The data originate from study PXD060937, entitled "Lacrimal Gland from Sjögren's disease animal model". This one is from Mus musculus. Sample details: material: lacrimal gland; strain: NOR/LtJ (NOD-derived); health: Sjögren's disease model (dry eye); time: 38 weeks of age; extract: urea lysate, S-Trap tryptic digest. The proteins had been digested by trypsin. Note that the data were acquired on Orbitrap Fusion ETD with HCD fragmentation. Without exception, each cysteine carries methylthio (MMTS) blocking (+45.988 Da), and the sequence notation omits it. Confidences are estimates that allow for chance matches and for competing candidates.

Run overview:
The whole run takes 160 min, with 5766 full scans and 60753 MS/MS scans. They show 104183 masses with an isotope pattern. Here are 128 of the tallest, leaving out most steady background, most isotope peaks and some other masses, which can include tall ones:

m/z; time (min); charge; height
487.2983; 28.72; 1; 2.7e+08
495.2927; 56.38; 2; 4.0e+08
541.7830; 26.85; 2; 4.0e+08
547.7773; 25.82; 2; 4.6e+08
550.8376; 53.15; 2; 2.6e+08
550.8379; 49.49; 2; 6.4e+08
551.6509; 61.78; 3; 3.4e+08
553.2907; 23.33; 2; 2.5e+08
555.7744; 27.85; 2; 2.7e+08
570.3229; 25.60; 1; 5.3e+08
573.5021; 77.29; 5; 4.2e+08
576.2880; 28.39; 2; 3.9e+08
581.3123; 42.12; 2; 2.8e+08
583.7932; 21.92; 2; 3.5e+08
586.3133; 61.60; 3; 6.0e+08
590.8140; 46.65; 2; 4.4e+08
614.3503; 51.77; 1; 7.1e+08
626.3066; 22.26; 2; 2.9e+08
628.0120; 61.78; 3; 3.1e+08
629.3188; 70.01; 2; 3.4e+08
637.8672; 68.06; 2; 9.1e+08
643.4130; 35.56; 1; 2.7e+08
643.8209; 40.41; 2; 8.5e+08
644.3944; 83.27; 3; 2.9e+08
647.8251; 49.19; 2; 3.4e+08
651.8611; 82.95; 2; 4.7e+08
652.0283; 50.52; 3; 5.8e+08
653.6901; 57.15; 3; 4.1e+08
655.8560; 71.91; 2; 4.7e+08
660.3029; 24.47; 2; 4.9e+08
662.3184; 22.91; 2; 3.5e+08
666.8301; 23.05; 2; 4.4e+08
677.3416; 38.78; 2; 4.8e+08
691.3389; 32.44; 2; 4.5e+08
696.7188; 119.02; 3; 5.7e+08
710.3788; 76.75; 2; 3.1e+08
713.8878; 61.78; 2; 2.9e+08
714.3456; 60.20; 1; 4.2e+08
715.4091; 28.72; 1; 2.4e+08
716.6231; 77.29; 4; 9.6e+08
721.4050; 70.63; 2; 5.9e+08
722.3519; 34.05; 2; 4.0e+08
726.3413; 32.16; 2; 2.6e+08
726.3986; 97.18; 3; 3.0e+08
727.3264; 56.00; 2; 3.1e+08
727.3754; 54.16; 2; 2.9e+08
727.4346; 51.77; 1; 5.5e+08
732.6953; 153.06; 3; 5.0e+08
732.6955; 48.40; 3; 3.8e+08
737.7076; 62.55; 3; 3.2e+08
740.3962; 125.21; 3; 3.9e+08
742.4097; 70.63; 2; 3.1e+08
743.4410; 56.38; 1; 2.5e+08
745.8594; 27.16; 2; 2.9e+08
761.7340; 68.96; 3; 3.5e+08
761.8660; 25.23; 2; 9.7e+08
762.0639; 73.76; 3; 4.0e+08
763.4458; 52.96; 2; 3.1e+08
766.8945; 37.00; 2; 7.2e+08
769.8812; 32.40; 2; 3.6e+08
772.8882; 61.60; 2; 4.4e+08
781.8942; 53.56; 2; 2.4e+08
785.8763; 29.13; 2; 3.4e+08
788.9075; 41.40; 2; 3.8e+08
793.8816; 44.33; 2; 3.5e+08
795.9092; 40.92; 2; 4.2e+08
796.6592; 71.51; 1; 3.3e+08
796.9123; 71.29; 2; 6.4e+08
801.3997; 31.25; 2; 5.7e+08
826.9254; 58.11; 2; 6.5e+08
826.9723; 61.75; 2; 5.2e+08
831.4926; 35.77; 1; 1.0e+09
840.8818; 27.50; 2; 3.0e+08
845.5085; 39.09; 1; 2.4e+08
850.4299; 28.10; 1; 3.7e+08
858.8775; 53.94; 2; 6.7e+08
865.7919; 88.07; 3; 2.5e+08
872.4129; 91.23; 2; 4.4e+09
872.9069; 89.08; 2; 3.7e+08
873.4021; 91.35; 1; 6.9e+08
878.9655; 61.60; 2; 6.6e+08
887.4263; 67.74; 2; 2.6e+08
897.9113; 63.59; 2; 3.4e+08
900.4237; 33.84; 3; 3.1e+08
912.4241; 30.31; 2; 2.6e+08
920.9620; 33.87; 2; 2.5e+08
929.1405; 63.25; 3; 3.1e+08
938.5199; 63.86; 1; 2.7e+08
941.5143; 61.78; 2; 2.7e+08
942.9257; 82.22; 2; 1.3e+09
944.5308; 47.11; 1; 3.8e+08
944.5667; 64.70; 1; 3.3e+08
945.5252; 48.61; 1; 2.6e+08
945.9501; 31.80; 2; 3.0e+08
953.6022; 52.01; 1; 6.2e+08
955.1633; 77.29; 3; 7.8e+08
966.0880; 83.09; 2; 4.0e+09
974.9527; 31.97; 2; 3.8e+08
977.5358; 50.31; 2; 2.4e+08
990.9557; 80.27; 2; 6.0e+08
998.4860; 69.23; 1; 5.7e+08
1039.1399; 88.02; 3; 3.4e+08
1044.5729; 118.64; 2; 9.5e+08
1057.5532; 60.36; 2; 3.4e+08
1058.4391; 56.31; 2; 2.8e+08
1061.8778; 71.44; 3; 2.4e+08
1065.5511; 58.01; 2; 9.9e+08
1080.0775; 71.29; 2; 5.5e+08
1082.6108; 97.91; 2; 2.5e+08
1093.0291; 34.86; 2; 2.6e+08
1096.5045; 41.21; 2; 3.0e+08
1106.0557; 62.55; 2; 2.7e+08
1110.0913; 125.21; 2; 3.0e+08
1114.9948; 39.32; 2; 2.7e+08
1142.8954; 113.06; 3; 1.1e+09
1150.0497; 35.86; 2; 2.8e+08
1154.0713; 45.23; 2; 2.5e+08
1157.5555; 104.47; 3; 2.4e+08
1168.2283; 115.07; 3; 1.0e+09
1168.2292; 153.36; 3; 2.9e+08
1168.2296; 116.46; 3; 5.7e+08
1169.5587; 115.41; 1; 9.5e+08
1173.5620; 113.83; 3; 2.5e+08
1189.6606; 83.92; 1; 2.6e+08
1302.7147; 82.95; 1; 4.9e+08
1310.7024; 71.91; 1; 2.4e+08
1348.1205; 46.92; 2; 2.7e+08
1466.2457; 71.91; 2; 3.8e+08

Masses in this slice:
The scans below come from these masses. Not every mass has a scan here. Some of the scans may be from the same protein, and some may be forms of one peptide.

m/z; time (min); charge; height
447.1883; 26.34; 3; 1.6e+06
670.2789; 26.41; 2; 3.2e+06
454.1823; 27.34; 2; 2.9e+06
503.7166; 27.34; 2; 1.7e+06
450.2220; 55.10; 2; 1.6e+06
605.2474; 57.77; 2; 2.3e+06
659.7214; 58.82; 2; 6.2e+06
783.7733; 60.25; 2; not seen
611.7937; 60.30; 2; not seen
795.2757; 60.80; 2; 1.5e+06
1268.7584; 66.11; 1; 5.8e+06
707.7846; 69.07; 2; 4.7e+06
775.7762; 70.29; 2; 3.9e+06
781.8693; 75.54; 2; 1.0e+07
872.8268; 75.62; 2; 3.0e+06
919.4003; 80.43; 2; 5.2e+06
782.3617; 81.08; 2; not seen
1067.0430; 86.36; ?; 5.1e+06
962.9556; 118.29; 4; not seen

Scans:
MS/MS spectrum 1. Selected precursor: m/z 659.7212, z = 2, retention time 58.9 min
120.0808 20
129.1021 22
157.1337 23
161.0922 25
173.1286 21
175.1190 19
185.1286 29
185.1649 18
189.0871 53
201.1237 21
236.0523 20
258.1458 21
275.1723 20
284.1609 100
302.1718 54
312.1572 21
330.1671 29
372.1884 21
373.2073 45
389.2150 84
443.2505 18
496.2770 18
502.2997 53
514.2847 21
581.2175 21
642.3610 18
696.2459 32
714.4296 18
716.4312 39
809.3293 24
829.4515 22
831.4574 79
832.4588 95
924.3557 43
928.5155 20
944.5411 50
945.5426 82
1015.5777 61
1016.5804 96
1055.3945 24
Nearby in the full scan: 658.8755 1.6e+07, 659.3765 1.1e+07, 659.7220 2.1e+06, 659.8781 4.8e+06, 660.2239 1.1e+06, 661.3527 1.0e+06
Possible peptides:
1) NCMDIDECQR | fairly high
Protein: Fibrillin-1 (Fbn1, Q61554)
Ions assigned:
120.0808 20 n/a
129.1021 22 n/a
157.1337 23 n/a
161.0922 25 n/a
173.1286 21 n/a
175.1190 19 y1
185.1286 29 n/a
185.1649 18 n/a
189.0871 53 n/a
201.1237 21 n/a
236.0523 20 a2
258.1458 21 n/a
275.1723 20 n/a
284.1609 100 n/a
302.1718 54 n/a
312.1572 21 n/a
330.1671 29 n/a
372.1884 21 n/a
373.2073 45 n/a
389.2150 84 n/a
443.2505 18 n/a
496.2770 18 n/a
502.2997 53 n/a
514.2847 21 n/a
581.2175 21 y4
642.3610 18 n/a
696.2459 32 y5
714.4296 18 n/a
716.4312 39 n/a
809.3293 24 y6
829.4515 22 n/a
831.4574 79 n/a
832.4588 95 n/a
924.3557 43 y7
928.5155 20 n/a
944.5411 50 n/a
945.5426 82 n/a
1015.5777 61 n/a
1016.5804 96 n/a
1055.3945 24 y8
Probably mixed in: TSIAIDTIINQK/2 at m/z 658.87, with 189.0871 -> b2; 275.1723 -> y2; 302.1718 -> b3; 373.2073 -> b4; 389.2150 -> y3; 502.2997 -> y4; 716.4312 -> y6; 831.4574 -> y7; 944.5411 -> y8; 1015.5777 -> y9

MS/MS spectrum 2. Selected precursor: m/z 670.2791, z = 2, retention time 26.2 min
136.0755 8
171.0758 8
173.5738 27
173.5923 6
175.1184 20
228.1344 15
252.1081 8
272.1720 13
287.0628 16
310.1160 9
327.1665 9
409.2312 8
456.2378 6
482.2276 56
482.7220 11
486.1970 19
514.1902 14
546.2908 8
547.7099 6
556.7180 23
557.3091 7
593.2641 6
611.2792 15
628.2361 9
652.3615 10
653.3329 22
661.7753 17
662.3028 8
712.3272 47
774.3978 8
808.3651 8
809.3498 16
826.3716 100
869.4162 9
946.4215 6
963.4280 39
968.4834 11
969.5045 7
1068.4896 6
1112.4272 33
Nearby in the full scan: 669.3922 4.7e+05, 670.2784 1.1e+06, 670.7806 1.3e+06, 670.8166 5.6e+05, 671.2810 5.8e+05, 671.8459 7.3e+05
Possible peptides:
1) GGICHNTEGSYR | high
Protein: Fibrillin-1 (Fbn1, Q61554)
Ions assigned:
136.0755 8 imm. Y
171.0758 8 n/a
173.5738 27 n/a
173.5923 6 n/a
175.1184 20 y1
228.1344 15 b3
252.1081 8 int. HN
272.1720 13 n/a
287.0628 16 int. CH
310.1160 9 n/a
327.1665 9 n/a
409.2312 8 n/a
456.2378 6 n/a
482.2276 56 n/a
482.7220 11 n/a
486.1970 19 a5
514.1902 14 b5
546.2908 8 n/a
547.7099 6 y9-H2O(2+)
556.7180 23 y9(2+)
557.3091 7 n/a
593.2641 6 y5-H2O
611.2792 15 y5
628.2361 9 b6
652.3615 10 n/a
653.3329 22 n/a
661.7753 17 n/a
662.3028 8 n/a
712.3272 47 y6
774.3978 8 n/a
808.3651 8 y7-H2O
809.3498 16 y7-NH3
826.3716 100 y7
869.4162 9 n/a
946.4215 6 n/a
963.4280 39 y8
968.4834 11 n/a
969.5045 7 n/a
1068.4896 6 n/a
1112.4272 33 y9

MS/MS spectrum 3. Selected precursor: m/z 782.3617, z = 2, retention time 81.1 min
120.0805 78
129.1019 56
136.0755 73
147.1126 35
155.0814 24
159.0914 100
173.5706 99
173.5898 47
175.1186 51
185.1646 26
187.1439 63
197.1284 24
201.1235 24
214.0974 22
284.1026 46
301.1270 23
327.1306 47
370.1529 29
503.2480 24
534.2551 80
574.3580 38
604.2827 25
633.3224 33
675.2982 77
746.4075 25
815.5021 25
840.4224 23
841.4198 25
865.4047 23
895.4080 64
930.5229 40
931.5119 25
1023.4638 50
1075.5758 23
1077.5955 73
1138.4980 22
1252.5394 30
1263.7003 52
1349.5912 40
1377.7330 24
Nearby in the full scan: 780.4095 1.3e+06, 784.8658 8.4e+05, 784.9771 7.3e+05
Possible peptides:
1) TLPGGN[+0.9840]QCIVPICR | high
Protein: Fibrillin-1 (Fbn1, Q61554) (or a close relative)
Ions assigned:
120.0805 78 n/a
129.1019 56 n/a
136.0755 73 n/a
147.1126 35 n/a
155.0814 24 n/a
159.0914 100 n/a
173.5706 99 n/a
173.5898 47 n/a
175.1186 51 y1
185.1646 26 n/a
187.1439 63 a2
197.1284 24 b2-H2O
201.1235 24 n/a
214.0974 22 n/a
284.1026 46 n/a
301.1270 23 n/a
327.1306 47 int. PGGN[+0.9840]
370.1529 29 n/a
503.2480 24 n/a
534.2551 80 y4
574.3580 38 n/a
604.2827 25 n/a
633.3224 33 y5
675.2982 77 y12(2+)
746.4075 25 y6
815.5021 25 n/a
840.4224 23 n/a
841.4198 25 n/a
865.4047 23 n/a
895.4080 64 y7
930.5229 40 n/a
931.5119 25 n/a
1023.4638 50 y8
1075.5758 23 n/a
1077.5955 73 n/a
1138.4980 22 y9
1252.5394 30 y11
1263.7003 52 n/a
1349.5912 40 y12
1377.7330 24 n/a

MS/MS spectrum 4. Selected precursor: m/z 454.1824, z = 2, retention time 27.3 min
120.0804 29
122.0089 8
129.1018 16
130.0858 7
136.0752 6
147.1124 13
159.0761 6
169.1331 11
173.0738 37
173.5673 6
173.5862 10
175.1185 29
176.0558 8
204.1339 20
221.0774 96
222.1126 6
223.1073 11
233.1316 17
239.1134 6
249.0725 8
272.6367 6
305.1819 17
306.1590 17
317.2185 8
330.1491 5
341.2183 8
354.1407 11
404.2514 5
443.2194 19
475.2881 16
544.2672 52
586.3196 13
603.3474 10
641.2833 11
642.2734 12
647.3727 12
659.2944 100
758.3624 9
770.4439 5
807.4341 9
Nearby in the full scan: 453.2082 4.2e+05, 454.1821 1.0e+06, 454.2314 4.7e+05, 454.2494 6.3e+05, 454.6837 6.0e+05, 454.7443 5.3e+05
Possible peptides:
1) CVDTHMR | high
Protein: Fibrillin-1 (Fbn1, Q61554) (or a close relative)
Ions assigned:
120.0804 29 n/a
122.0089 8 a1
129.1018 16 n/a
130.0858 7 n/a
136.0752 6 n/a
147.1124 13 n/a
159.0761 6 n/a
169.1331 11 n/a
173.0738 37 n/a
173.5673 6 n/a
173.5862 10 n/a
175.1185 29 y1
176.0558 8 n/a
204.1339 20 n/a
221.0774 96 a2
222.1126 6 n/a
223.1073 11 n/a
233.1316 17 n/a
239.1134 6 int. TH
249.0725 8 b2
272.6367 6 y4(2+)
305.1819 17 n/a
306.1590 17 y2
317.2185 8 n/a
330.1491 5 y5(2+)
341.2183 8 n/a
354.1407 11 int. DTH
404.2514 5 n/a
443.2194 19 y3
475.2881 16 n/a
544.2672 52 y4
586.3196 13 n/a
603.3474 10 n/a
641.2833 11 y5-H2O
642.2734 12 y5-NH3
647.3727 12 n/a
659.2944 100 y5
758.3624 9 y6
770.4439 5 n/a
807.4341 9 n/a

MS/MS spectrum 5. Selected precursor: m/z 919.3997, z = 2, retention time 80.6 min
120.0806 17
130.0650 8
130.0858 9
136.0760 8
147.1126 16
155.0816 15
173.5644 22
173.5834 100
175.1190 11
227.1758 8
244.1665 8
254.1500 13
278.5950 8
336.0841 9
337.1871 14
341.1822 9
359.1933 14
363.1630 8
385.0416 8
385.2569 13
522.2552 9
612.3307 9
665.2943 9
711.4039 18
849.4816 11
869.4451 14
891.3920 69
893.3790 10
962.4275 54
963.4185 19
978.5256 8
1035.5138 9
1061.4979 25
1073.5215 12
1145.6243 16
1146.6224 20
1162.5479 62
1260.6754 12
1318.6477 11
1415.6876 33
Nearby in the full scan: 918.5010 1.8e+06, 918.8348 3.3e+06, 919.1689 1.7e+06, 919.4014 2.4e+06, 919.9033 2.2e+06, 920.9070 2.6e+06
Possible peptides:
1) CWSPGVTVAPEMCPIR | high
Protein: Fibrillin-1 (Fbn1, Q61554)
Ions assigned:
120.0806 17 n/a
130.0650 8 n/a
130.0858 9 n/a
136.0760 8 n/a
147.1126 16 n/a
155.0816 15 int. PG
173.5644 22 n/a
173.5834 100 n/a
175.1190 11 y1
227.1758 8 n/a
244.1665 8 n/a
254.1500 13 int. PGV
278.5950 8 n/a
336.0841 9 b2
337.1871 14 n/a
341.1822 9 int. SPGV
359.1933 14 n/a
363.1630 8 n/a
385.0416 8 n/a
385.2569 13 y3
522.2552 9 n/a
612.3307 9 n/a
665.2943 9 y5
711.4039 18 n/a
849.4816 11 n/a
869.4451 14 n/a
891.3920 69 y7
893.3790 10 n/a
962.4275 54 y8
963.4185 19 n/a
978.5256 8 n/a
1035.5138 9 n/a
1061.4979 25 y9
1073.5215 12 n/a
1145.6243 16 n/a
1146.6224 20 n/a
1162.5479 62 y10
1260.6754 12 n/a
1318.6477 11 n/a
1415.6876 33 y13

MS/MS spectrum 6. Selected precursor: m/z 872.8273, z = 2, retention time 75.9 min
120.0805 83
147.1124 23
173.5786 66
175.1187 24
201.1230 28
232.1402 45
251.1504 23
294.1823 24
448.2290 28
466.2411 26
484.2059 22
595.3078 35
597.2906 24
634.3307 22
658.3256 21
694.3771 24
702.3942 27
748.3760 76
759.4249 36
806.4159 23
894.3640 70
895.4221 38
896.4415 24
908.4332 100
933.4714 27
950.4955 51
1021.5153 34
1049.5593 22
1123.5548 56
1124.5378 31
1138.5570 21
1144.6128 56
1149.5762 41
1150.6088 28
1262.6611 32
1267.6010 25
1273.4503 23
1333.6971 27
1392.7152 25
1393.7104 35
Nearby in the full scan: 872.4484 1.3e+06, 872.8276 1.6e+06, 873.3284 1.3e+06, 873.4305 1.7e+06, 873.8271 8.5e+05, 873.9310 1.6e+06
Possible peptides:
1) DINECETPGICMN[+0.9840]GR | medium
Protein: Fibrillin-1 (Fbn1, Q61554), if the peptide is right
Ions assigned:
120.0805 83 n/a
147.1124 23 n/a
173.5786 66 n/a
175.1187 24 y1
201.1230 28 a2
232.1402 45 y2
251.1504 23 n/a
294.1823 24 n/a
448.2290 28 n/a
466.2411 26 n/a
484.2059 22 n/a
595.3078 35 n/a
597.2906 24 n/a
634.3307 22 n/a
658.3256 21 n/a
694.3771 24 n/a
702.3942 27 n/a
748.3760 76 n/a
759.4249 36 n/a
806.4159 23 n/a
894.3640 70 y8
895.4221 38 n/a
896.4415 24 n/a
908.4332 100 n/a
933.4714 27 n/a
950.4955 51 n/a
1021.5153 34 n/a
1049.5593 22 n/a
1123.5548 56 n/a
1124.5378 31 n/a
1138.5570 21 n/a
1144.6128 56 n/a
1149.5762 41 n/a
1150.6088 28 n/a
1262.6611 32 n/a
1267.6010 25 n/a
1273.4503 23 y11
1333.6971 27 n/a
1392.7152 25 n/a
1393.7104 35 n/a

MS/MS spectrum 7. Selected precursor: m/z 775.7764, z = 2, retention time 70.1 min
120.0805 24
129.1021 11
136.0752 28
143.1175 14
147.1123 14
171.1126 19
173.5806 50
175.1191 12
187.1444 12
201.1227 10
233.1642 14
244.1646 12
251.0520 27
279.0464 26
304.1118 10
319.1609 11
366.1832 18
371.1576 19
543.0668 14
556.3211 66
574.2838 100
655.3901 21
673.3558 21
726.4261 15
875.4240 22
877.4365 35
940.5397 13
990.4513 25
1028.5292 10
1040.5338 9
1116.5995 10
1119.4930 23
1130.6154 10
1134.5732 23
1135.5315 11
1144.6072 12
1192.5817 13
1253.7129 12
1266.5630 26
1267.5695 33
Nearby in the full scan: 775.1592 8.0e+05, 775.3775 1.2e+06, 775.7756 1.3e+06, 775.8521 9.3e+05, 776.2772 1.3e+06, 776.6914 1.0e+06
Possible peptides:
1) CECDMGFVPSADGK | high
Protein: Fibrillin-1 (Fbn1, Q61554)
Ions assigned:
120.0805 24 imm. F
129.1021 11 y1-H2O
136.0752 28 n/a
143.1175 14 n/a
147.1123 14 y1
171.1126 19 n/a
173.5806 50 n/a
175.1191 12 n/a
187.1444 12 n/a
201.1227 10 n/a
233.1642 14 n/a
244.1646 12 n/a
251.0520 27 a2
279.0464 26 b2
304.1118 10 n/a
319.1609 11 y3
366.1832 18 n/a
371.1576 19 int. PSAD
543.0668 14 b4
556.3211 66 n/a
574.2838 100 y6
655.3901 21 n/a
673.3558 21 y7
726.4261 15 n/a
875.4240 22 n/a
877.4365 35 y9
940.5397 13 n/a
990.4513 25 n/a
1028.5292 10 n/a
1040.5338 9 n/a
1116.5995 10 n/a
1119.4930 23 n/a
1130.6154 10 n/a
1134.5732 23 n/a
1135.5315 11 n/a
1144.6072 12 n/a
1192.5817 13 n/a
1253.7129 12 n/a
1266.5630 26 n/a
1267.5695 33 n/a
Probably mixed in: AVIFEDCAVPVANR/2 at m/z 775.38, with 171.1126 -> b2; 175.1191 -> y1; 556.3211 -> y5; 655.3901 -> y6; 726.4261 -> y7; 875.4240 -> y8; 990.4513 -> y9; 1119.4930 -> y10; 1266.5630 -> y11

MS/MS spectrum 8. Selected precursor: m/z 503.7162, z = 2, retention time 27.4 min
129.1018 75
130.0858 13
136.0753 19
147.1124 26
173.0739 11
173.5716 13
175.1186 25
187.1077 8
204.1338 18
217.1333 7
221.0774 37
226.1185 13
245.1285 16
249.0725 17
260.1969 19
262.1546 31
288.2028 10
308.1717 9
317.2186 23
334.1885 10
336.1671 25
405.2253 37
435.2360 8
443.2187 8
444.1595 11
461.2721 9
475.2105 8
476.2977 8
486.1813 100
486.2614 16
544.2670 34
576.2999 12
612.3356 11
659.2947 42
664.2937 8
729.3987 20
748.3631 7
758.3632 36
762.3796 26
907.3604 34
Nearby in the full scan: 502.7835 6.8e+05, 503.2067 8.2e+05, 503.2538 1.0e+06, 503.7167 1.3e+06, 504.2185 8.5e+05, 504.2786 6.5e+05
Compared with scan 4, the neutral mass is about 99.07 Da heavier. The two peak together, so the shorter may have broken off the longer in the ion source. Shared peaks include scan 4's y1, y3, y4, y5 and y6.
Possible peptides:
1) VCVDTHMR | high
Protein: Fibrillin-1 (Fbn1, Q61554) (or a close relative)
Ions assigned:
129.1018 75 n/a
130.0858 13 n/a
136.0753 19 n/a
147.1124 26 n/a
173.0739 11 n/a
173.5716 13 n/a
175.1186 25 y1
187.1077 8 n/a
204.1338 18 n/a
217.1333 7 n/a
221.0774 37 a2
226.1185 13 n/a
245.1285 16 n/a
249.0725 17 b2
260.1969 19 n/a
262.1546 31 n/a
288.2028 10 n/a
308.1717 9 n/a
317.2186 23 n/a
334.1885 10 n/a
336.1671 25 n/a
405.2253 37 n/a
435.2360 8 n/a
443.2187 8 y3
444.1595 11 n/a
461.2721 9 n/a
475.2105 8 n/a
476.2977 8 n/a
486.1813 100 n/a
486.2614 16 n/a
544.2670 34 y4
576.2999 12 n/a
612.3356 11 n/a
659.2947 42 y5
664.2937 8 n/a
729.3987 20 n/a
748.3631 7 n/a
758.3632 36 y6
762.3796 26 n/a
907.3604 34 y7

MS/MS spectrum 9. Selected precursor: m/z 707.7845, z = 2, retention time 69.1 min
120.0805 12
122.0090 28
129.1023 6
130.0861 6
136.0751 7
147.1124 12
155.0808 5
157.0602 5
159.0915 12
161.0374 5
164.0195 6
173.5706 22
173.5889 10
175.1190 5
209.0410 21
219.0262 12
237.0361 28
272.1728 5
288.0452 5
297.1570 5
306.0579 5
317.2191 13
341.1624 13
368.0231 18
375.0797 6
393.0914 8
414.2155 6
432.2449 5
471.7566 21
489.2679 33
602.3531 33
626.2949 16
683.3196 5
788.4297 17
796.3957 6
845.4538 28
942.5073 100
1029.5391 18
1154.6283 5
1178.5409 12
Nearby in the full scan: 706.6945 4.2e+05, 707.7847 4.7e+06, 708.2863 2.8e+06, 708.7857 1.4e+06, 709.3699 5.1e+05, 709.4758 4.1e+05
Possible peptides:
1) CSCSPGWIGDGIK | high
Protein: Fibrillin-1 (Fbn1, Q61554)
Ions assigned:
120.0805 12 n/a
122.0090 28 a1
129.1023 6 y1-H2O
130.0861 6 y1-NH3
136.0751 7 n/a
147.1124 12 y1
155.0808 5 int. PG
157.0602 5 n/a
159.0915 12 imm. W
161.0374 5 n/a
164.0195 6 n/a
173.5706 22 n/a
173.5889 10 n/a
175.1190 5 n/a
209.0410 21 a2
219.0262 12 b2-H2O
237.0361 28 b2
272.1728 5 n/a
288.0452 5 n/a
297.1570 5 n/a
306.0579 5 n/a
317.2191 13 y3
341.1624 13 int. PGW
368.0231 18 b3-H2O
375.0797 6 n/a
393.0914 8 n/a
414.2155 6 int. GWIG
432.2449 5 y4
471.7566 21 y9(2+)
489.2679 33 y5
602.3531 33 y6
626.2949 16 int. PGWIGD
683.3196 5 n/a
788.4297 17 y7
796.3957 6 n/a
845.4538 28 y8
942.5073 100 y9
1029.5391 18 y10
1154.6283 5 n/a
1178.5409 12 y11

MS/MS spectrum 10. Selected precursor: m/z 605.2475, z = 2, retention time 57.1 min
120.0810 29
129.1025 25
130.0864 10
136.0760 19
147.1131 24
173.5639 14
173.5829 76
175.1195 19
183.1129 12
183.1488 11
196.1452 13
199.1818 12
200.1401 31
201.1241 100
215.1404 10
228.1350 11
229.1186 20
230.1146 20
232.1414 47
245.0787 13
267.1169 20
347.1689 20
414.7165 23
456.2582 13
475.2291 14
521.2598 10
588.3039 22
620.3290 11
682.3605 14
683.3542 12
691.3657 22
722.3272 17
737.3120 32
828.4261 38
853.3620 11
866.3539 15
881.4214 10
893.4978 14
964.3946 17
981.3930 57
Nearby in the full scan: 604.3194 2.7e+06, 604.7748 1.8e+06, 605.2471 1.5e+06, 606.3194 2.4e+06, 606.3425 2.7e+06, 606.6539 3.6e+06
Possible peptides:
1) DIDECLQN[+0.9840]GR | high
Protein: Fibrillin-1 (Fbn1, Q61554)
Ions assigned:
120.0810 29 n/a
129.1025 25 n/a
130.0864 10 n/a
136.0760 19 n/a
147.1131 24 n/a
173.5639 14 n/a
173.5829 76 n/a
175.1195 19 y1
183.1129 12 n/a
183.1488 11 n/a
196.1452 13 n/a
199.1818 12 n/a
200.1401 31 n/a
201.1241 100 a2
215.1404 10 n/a
228.1350 11 n/a
229.1186 20 b2
230.1146 20 n/a
232.1414 47 y2
245.0787 13 n/a
267.1169 20 n/a
347.1689 20 y3
414.7165 23 n/a
456.2582 13 n/a
475.2291 14 y4
521.2598 10 n/a
588.3039 22 y5
620.3290 11 n/a
682.3605 14 n/a
683.3542 12 n/a
691.3657 22 n/a
722.3272 17 n/a
737.3120 32 y6
828.4261 38 n/a
853.3620 11 n/a
866.3539 15 y7
881.4214 10 n/a
893.4978 14 n/a
964.3946 17 n/a
981.3930 57 y8

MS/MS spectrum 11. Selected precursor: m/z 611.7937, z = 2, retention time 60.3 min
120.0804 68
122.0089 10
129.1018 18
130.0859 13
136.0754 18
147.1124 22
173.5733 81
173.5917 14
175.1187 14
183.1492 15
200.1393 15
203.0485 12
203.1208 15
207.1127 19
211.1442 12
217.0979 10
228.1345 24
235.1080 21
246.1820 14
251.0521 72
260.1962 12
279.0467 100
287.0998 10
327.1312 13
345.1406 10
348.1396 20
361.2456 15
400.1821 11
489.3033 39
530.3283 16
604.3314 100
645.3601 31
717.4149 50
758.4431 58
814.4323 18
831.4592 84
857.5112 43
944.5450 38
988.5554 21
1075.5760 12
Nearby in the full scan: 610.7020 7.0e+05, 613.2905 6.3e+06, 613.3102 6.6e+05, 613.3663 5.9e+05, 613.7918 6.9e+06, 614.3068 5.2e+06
Possible peptides:
1) CEININ[+0.9840]GATLK | high
Protein: Fibrillin-1 (Fbn1, Q61554)
Ions assigned:
120.0804 68 n/a
122.0089 10 a1
129.1018 18 y1-H2O
130.0859 13 y1-NH3
136.0754 18 n/a
147.1124 22 y1
173.5733 81 n/a
173.5917 14 n/a
175.1187 14 n/a
183.1492 15 n/a
200.1393 15 int. IN-CO
203.0485 12 n/a
203.1208 15 n/a
207.1127 19 n/a
211.1442 12 n/a
217.0979 10 n/a
228.1345 24 int. IN
235.1080 21 n/a
246.1820 14 n/a
251.0521 72 a2
260.1962 12 y2
279.0467 100 b2
287.0998 10 n/a
327.1312 13 n/a
345.1406 10 int. N[+0.9840]GAT
348.1396 20 n/a
361.2456 15 y3
400.1821 11 int. NIN[+0.9840]G
489.3033 39 y5
530.3283 16 n/a
604.3314 100 y6
645.3601 31 n/a
717.4149 50 y7
758.4431 58 n/a
814.4323 18 y8-NH3
831.4592 84 y8
857.5112 43 n/a
944.5450 38 y9
988.5554 21 n/a
1075.5760 12 n/a

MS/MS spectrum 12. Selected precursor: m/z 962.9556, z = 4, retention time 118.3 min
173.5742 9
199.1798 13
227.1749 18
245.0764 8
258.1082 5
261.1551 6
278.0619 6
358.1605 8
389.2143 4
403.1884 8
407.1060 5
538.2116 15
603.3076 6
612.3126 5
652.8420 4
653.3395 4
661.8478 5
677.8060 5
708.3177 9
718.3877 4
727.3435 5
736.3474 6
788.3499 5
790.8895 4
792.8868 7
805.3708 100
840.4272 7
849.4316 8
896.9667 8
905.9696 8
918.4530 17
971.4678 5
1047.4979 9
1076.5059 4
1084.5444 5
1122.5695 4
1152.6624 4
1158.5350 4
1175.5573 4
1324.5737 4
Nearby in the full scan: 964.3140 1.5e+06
Possible peptides:
1) ILCPGGEGFRPNPITVILEDIDECQELPGLCQGGK | fairly high
Protein: Fibrillin-1 (Fbn1, Q61554)
Ions assigned:
173.5742 9 n/a
199.1798 13 a2
227.1749 18 b2
245.0764 8 int. ED
258.1082 5 int. QE
261.1551 6 y3
278.0619 6 int. CQ
358.1605 8 b3-H2O
389.2143 4 y4
403.1884 8 y8(2+)
407.1060 5 int. ECQ
538.2116 15 y5
603.3076 6 n/a
612.3126 5 n/a
652.8420 4 n/a
653.3395 4 n/a
661.8478 5 n/a
677.8060 5 n/a
708.3177 9 y7
718.3877 4 n/a
727.3435 5 n/a
736.3474 6 n/a
788.3499 5 y8-NH3
790.8895 4 b15-H2O(2+)
792.8868 7 n/a
805.3708 100 y8
840.4272 7 b16-H2O(2+)
849.4316 8 b16(2+)
896.9667 8 b17-H2O(2+)
905.9696 8 b17(2+)
918.4530 17 y9
971.4678 5 n/a
1047.4979 9 y10
1076.5059 4 b10
1084.5444 5 b20(2+)
1122.5695 4 n/a
1152.6624 4 n/a
1158.5350 4 y32(3+)
1175.5573 4 y11
1324.5737 4 n/a

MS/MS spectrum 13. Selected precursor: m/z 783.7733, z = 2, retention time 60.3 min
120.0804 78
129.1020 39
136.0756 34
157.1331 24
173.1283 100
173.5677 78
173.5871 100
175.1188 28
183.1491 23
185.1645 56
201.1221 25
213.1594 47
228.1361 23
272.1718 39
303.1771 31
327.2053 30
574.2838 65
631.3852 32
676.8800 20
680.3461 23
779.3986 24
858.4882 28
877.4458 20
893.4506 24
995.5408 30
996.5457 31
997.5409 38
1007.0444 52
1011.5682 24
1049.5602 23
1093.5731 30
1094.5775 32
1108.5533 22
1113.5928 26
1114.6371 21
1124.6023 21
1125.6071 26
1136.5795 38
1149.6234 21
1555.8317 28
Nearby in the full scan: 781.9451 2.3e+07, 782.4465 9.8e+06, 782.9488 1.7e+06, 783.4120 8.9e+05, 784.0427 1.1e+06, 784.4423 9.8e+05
Possible peptides:
1) CECDM[+15.9949]GFVPSADGK | low
Protein: Fibrillin-1 (Fbn1, Q61554), if the peptide is right
Ions assigned:
120.0804 78 imm. F
129.1020 39 y1-H2O
136.0756 34 n/a
157.1331 24 n/a
173.1283 100 n/a
173.5677 78 n/a
173.5871 100 n/a
175.1188 28 n/a
183.1491 23 n/a
185.1645 56 n/a
201.1221 25 n/a
213.1594 47 n/a
228.1361 23 n/a
272.1718 39 n/a
303.1771 31 n/a
327.2053 30 n/a
574.2838 65 y6
631.3852 32 n/a
676.8800 20 n/a
680.3461 23 n/a
779.3986 24 n/a
858.4882 28 n/a
877.4458 20 y9
893.4506 24 n/a
995.5408 30 n/a
996.5457 31 n/a
997.5409 38 n/a
1007.0444 52 n/a
1011.5682 24 n/a
1049.5602 23 n/a
1093.5731 30 n/a
1094.5775 32 n/a
1108.5533 22 n/a
1113.5928 26 n/a
1114.6371 21 n/a
1124.6023 21 n/a
1125.6071 26 n/a
1136.5795 38 n/a
1149.6234 21 n/a
1555.8317 28 n/a

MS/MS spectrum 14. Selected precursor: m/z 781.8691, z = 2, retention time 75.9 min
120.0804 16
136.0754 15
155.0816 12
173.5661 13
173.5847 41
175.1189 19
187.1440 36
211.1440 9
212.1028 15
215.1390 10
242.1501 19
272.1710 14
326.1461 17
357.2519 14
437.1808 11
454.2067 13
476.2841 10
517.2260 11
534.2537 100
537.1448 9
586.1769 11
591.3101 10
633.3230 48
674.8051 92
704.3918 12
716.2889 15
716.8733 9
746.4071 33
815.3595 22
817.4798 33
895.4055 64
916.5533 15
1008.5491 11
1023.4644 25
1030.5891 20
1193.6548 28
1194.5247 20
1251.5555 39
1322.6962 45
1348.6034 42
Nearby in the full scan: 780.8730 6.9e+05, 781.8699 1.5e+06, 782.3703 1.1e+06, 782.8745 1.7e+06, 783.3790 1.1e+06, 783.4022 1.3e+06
Relative to scan 3, the neutral mass is about 0.99 Da lighter. The peaks in common include that scan's y1, y4, y5, y6, y7 and y8. Moved by the same mass, divided by the ion's charge: that scan's y11 to 1251.5555, y12 to 1348.6034, y12(2+) to 674.8051.
Possible peptides:
1) TLPGGNQCIVPICR | high
Protein: Fibrillin-1 (Fbn1, Q61554) (or a close relative)
Ions assigned:
120.0804 16 n/a
136.0754 15 n/a
155.0816 12 int. PG
173.5661 13 n/a
173.5847 41 n/a
175.1189 19 y1
187.1440 36 a2
211.1440 9 int. LP
212.1028 15 int. PGG
215.1390 10 b2
242.1501 19 n/a
272.1710 14 n/a
326.1461 17 int. PGGN
357.2519 14 n/a
437.1808 11 n/a
454.2067 13 int. PGGNQ
476.2841 10 n/a
517.2260 11 y4-NH3
534.2537 100 y4
537.1448 9 n/a
586.1769 11 n/a
591.3101 10 n/a
633.3230 48 y5
674.8051 92 y12(2+)
704.3918 12 n/a
716.2889 15 n/a
716.8733 9 n/a
746.4071 33 y6
815.3595 22 n/a
817.4798 33 n/a
895.4055 64 y7
916.5533 15 n/a
1008.5491 11 n/a
1023.4644 25 y8
1030.5891 20 n/a
1193.6548 28 n/a
1194.5247 20 y10
1251.5555 39 y11
1322.6962 45 n/a
1348.6034 42 y12

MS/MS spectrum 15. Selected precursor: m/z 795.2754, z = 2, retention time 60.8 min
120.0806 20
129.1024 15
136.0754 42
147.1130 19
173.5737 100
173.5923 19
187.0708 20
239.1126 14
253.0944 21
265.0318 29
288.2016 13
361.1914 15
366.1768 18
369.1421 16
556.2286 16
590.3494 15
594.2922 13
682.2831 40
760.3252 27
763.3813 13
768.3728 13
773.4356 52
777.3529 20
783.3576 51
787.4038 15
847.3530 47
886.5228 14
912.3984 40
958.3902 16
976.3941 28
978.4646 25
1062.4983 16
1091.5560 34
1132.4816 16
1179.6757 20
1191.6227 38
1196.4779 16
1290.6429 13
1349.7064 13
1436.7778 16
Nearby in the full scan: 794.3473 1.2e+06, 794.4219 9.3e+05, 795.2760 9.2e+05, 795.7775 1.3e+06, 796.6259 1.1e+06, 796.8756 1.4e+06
Possible peptides:
1) CDEGYESGFMM[+15.9949]MK | very low
2) CDEGYESGFMMM[+15.9949]K | very low
3) CDEGYESGFM[+15.9949]MMK | very low
Same sequence; the site is what is uncertain.
Protein: Fibrillin-1 (Fbn1, Q61554)
Ions assigned for the leading candidate:
120.0806 20 imm. F
129.1024 15 y1-H2O
136.0754 42 imm. Y
147.1130 19 y1
173.5737 100 n/a
173.5923 19 n/a
187.0708 20 n/a
239.1126 14 n/a
253.0944 21 n/a
265.0318 29 b2
288.2016 13 n/a
361.1914 15 y3-CH4SO
366.1768 18 n/a
369.1421 16 n/a
556.2286 16 y4
590.3494 15 n/a
594.2922 13 n/a
682.2831 40 n/a
760.3252 27 y6
763.3813 13 n/a
768.3728 13 n/a
773.4356 52 n/a
777.3529 20 n/a
783.3576 51 y7-CH4SO
787.4038 15 n/a
847.3530 47 y7
886.5228 14 n/a
912.3984 40 y8-CH4SO
958.3902 16 y8-H2O
976.3941 28 y8
978.4646 25 n/a
1062.4983 16 n/a
1091.5560 34 n/a
1132.4816 16 y10-CH4SO
1179.6757 20 n/a
1191.6227 38 n/a
1196.4779 16 y10
1290.6429 13 n/a
1349.7064 13 n/a
1436.7778 16 n/a

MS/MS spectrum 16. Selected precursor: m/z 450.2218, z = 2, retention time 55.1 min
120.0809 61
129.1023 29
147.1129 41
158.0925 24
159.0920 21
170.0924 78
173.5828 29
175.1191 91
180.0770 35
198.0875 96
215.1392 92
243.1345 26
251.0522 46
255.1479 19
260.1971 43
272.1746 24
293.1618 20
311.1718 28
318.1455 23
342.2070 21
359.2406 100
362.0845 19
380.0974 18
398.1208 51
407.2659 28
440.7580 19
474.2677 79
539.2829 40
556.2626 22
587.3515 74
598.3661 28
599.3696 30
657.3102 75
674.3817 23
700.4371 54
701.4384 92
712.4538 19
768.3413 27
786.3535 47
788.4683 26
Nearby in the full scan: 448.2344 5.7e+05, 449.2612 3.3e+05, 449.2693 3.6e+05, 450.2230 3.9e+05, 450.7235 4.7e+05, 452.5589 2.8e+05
Possible peptides:
1) LETCFLK | high
Protein: Fibrillin-1 (Fbn1, Q61554)
Ions assigned:
120.0809 61 imm. F
129.1023 29 y1-H2O
147.1129 41 y1
158.0925 24 n/a
159.0920 21 n/a
170.0924 78 n/a
173.5828 29 n/a
175.1191 91 n/a
180.0770 35 n/a
198.0875 96 n/a
215.1392 92 a2
243.1345 26 b2
251.0522 46 n/a
255.1479 19 n/a
260.1971 43 y2
272.1746 24 n/a
293.1618 20 n/a
311.1718 28 n/a
318.1455 23 n/a
342.2070 21 n/a
359.2406 100 n/a
362.0845 19 int. ETC-H2O
380.0974 18 int. ETC
398.1208 51 int. TCF
407.2659 28 y3
440.7580 19 n/a
474.2677 79 n/a
539.2829 40 n/a
556.2626 22 y4
587.3515 74 n/a
598.3661 28 n/a
599.3696 30 n/a
657.3102 75 y5
674.3817 23 n/a
700.4371 54 n/a
701.4384 92 n/a
712.4538 19 n/a
768.3413 27 y6-H2O
786.3535 47 y6
788.4683 26 n/a

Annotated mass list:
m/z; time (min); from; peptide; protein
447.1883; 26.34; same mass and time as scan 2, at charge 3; GGICHNTEGSYR; Fbn1
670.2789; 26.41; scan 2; GGICHNTEGSYR; Fbn1
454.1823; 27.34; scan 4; CVDTHMR; Fbn1 (or a close relative)
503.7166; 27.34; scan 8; VCVDTHMR; Fbn1 (or a close relative)
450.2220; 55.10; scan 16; LETCFLK; Fbn1
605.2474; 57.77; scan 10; DIDECLQN[+0.9840]GR; Fbn1
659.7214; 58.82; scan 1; NCMDIDECQR; Fbn1
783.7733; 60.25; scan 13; CECDM[+15.9949]GFVPSADGK (uncertain); Fbn1, if the peptide is right
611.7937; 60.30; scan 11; CEININ[+0.9840]GATLK; Fbn1
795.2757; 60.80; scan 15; CDEGYESGFMM[+15.9949]MK (site uncertain); Fbn1
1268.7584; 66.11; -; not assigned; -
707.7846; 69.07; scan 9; CSCSPGWIGDGIK; Fbn1
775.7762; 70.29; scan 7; CECDMGFVPSADGK; Fbn1
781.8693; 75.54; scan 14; TLPGGNQCIVPICR; Fbn1 (or a close relative)
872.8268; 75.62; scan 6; DINECETPGICMN[+0.9840]GR (uncertain); Fbn1, if the peptide is right
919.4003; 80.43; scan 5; CWSPGVTVAPEMCPIR; Fbn1
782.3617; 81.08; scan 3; TLPGGN[+0.9840]QCIVPICR; Fbn1 (or a close relative)
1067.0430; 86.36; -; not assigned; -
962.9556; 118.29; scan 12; ILCPGGEGFRPNPITVILEDIDECQELPGLCQGGK; Fbn1

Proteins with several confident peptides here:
- Scans 1, 2, 3, 4, 5, 7, 8, 9, 10, 11, 12, 14, 15 and 16: 13 peptides of Fibrillin-1 (Fbn1, Q61554). These scans cover residues 73-86, 365-380, 532-541, 653-660, 864-874, 957-963, 1099-1121, 1128-1139, 1350-1362, 1431-1444 and 1589-1623 of its 2873 residues. 3 of the peptides could also come from a close relative. Scans 6 and 13 may belong here too.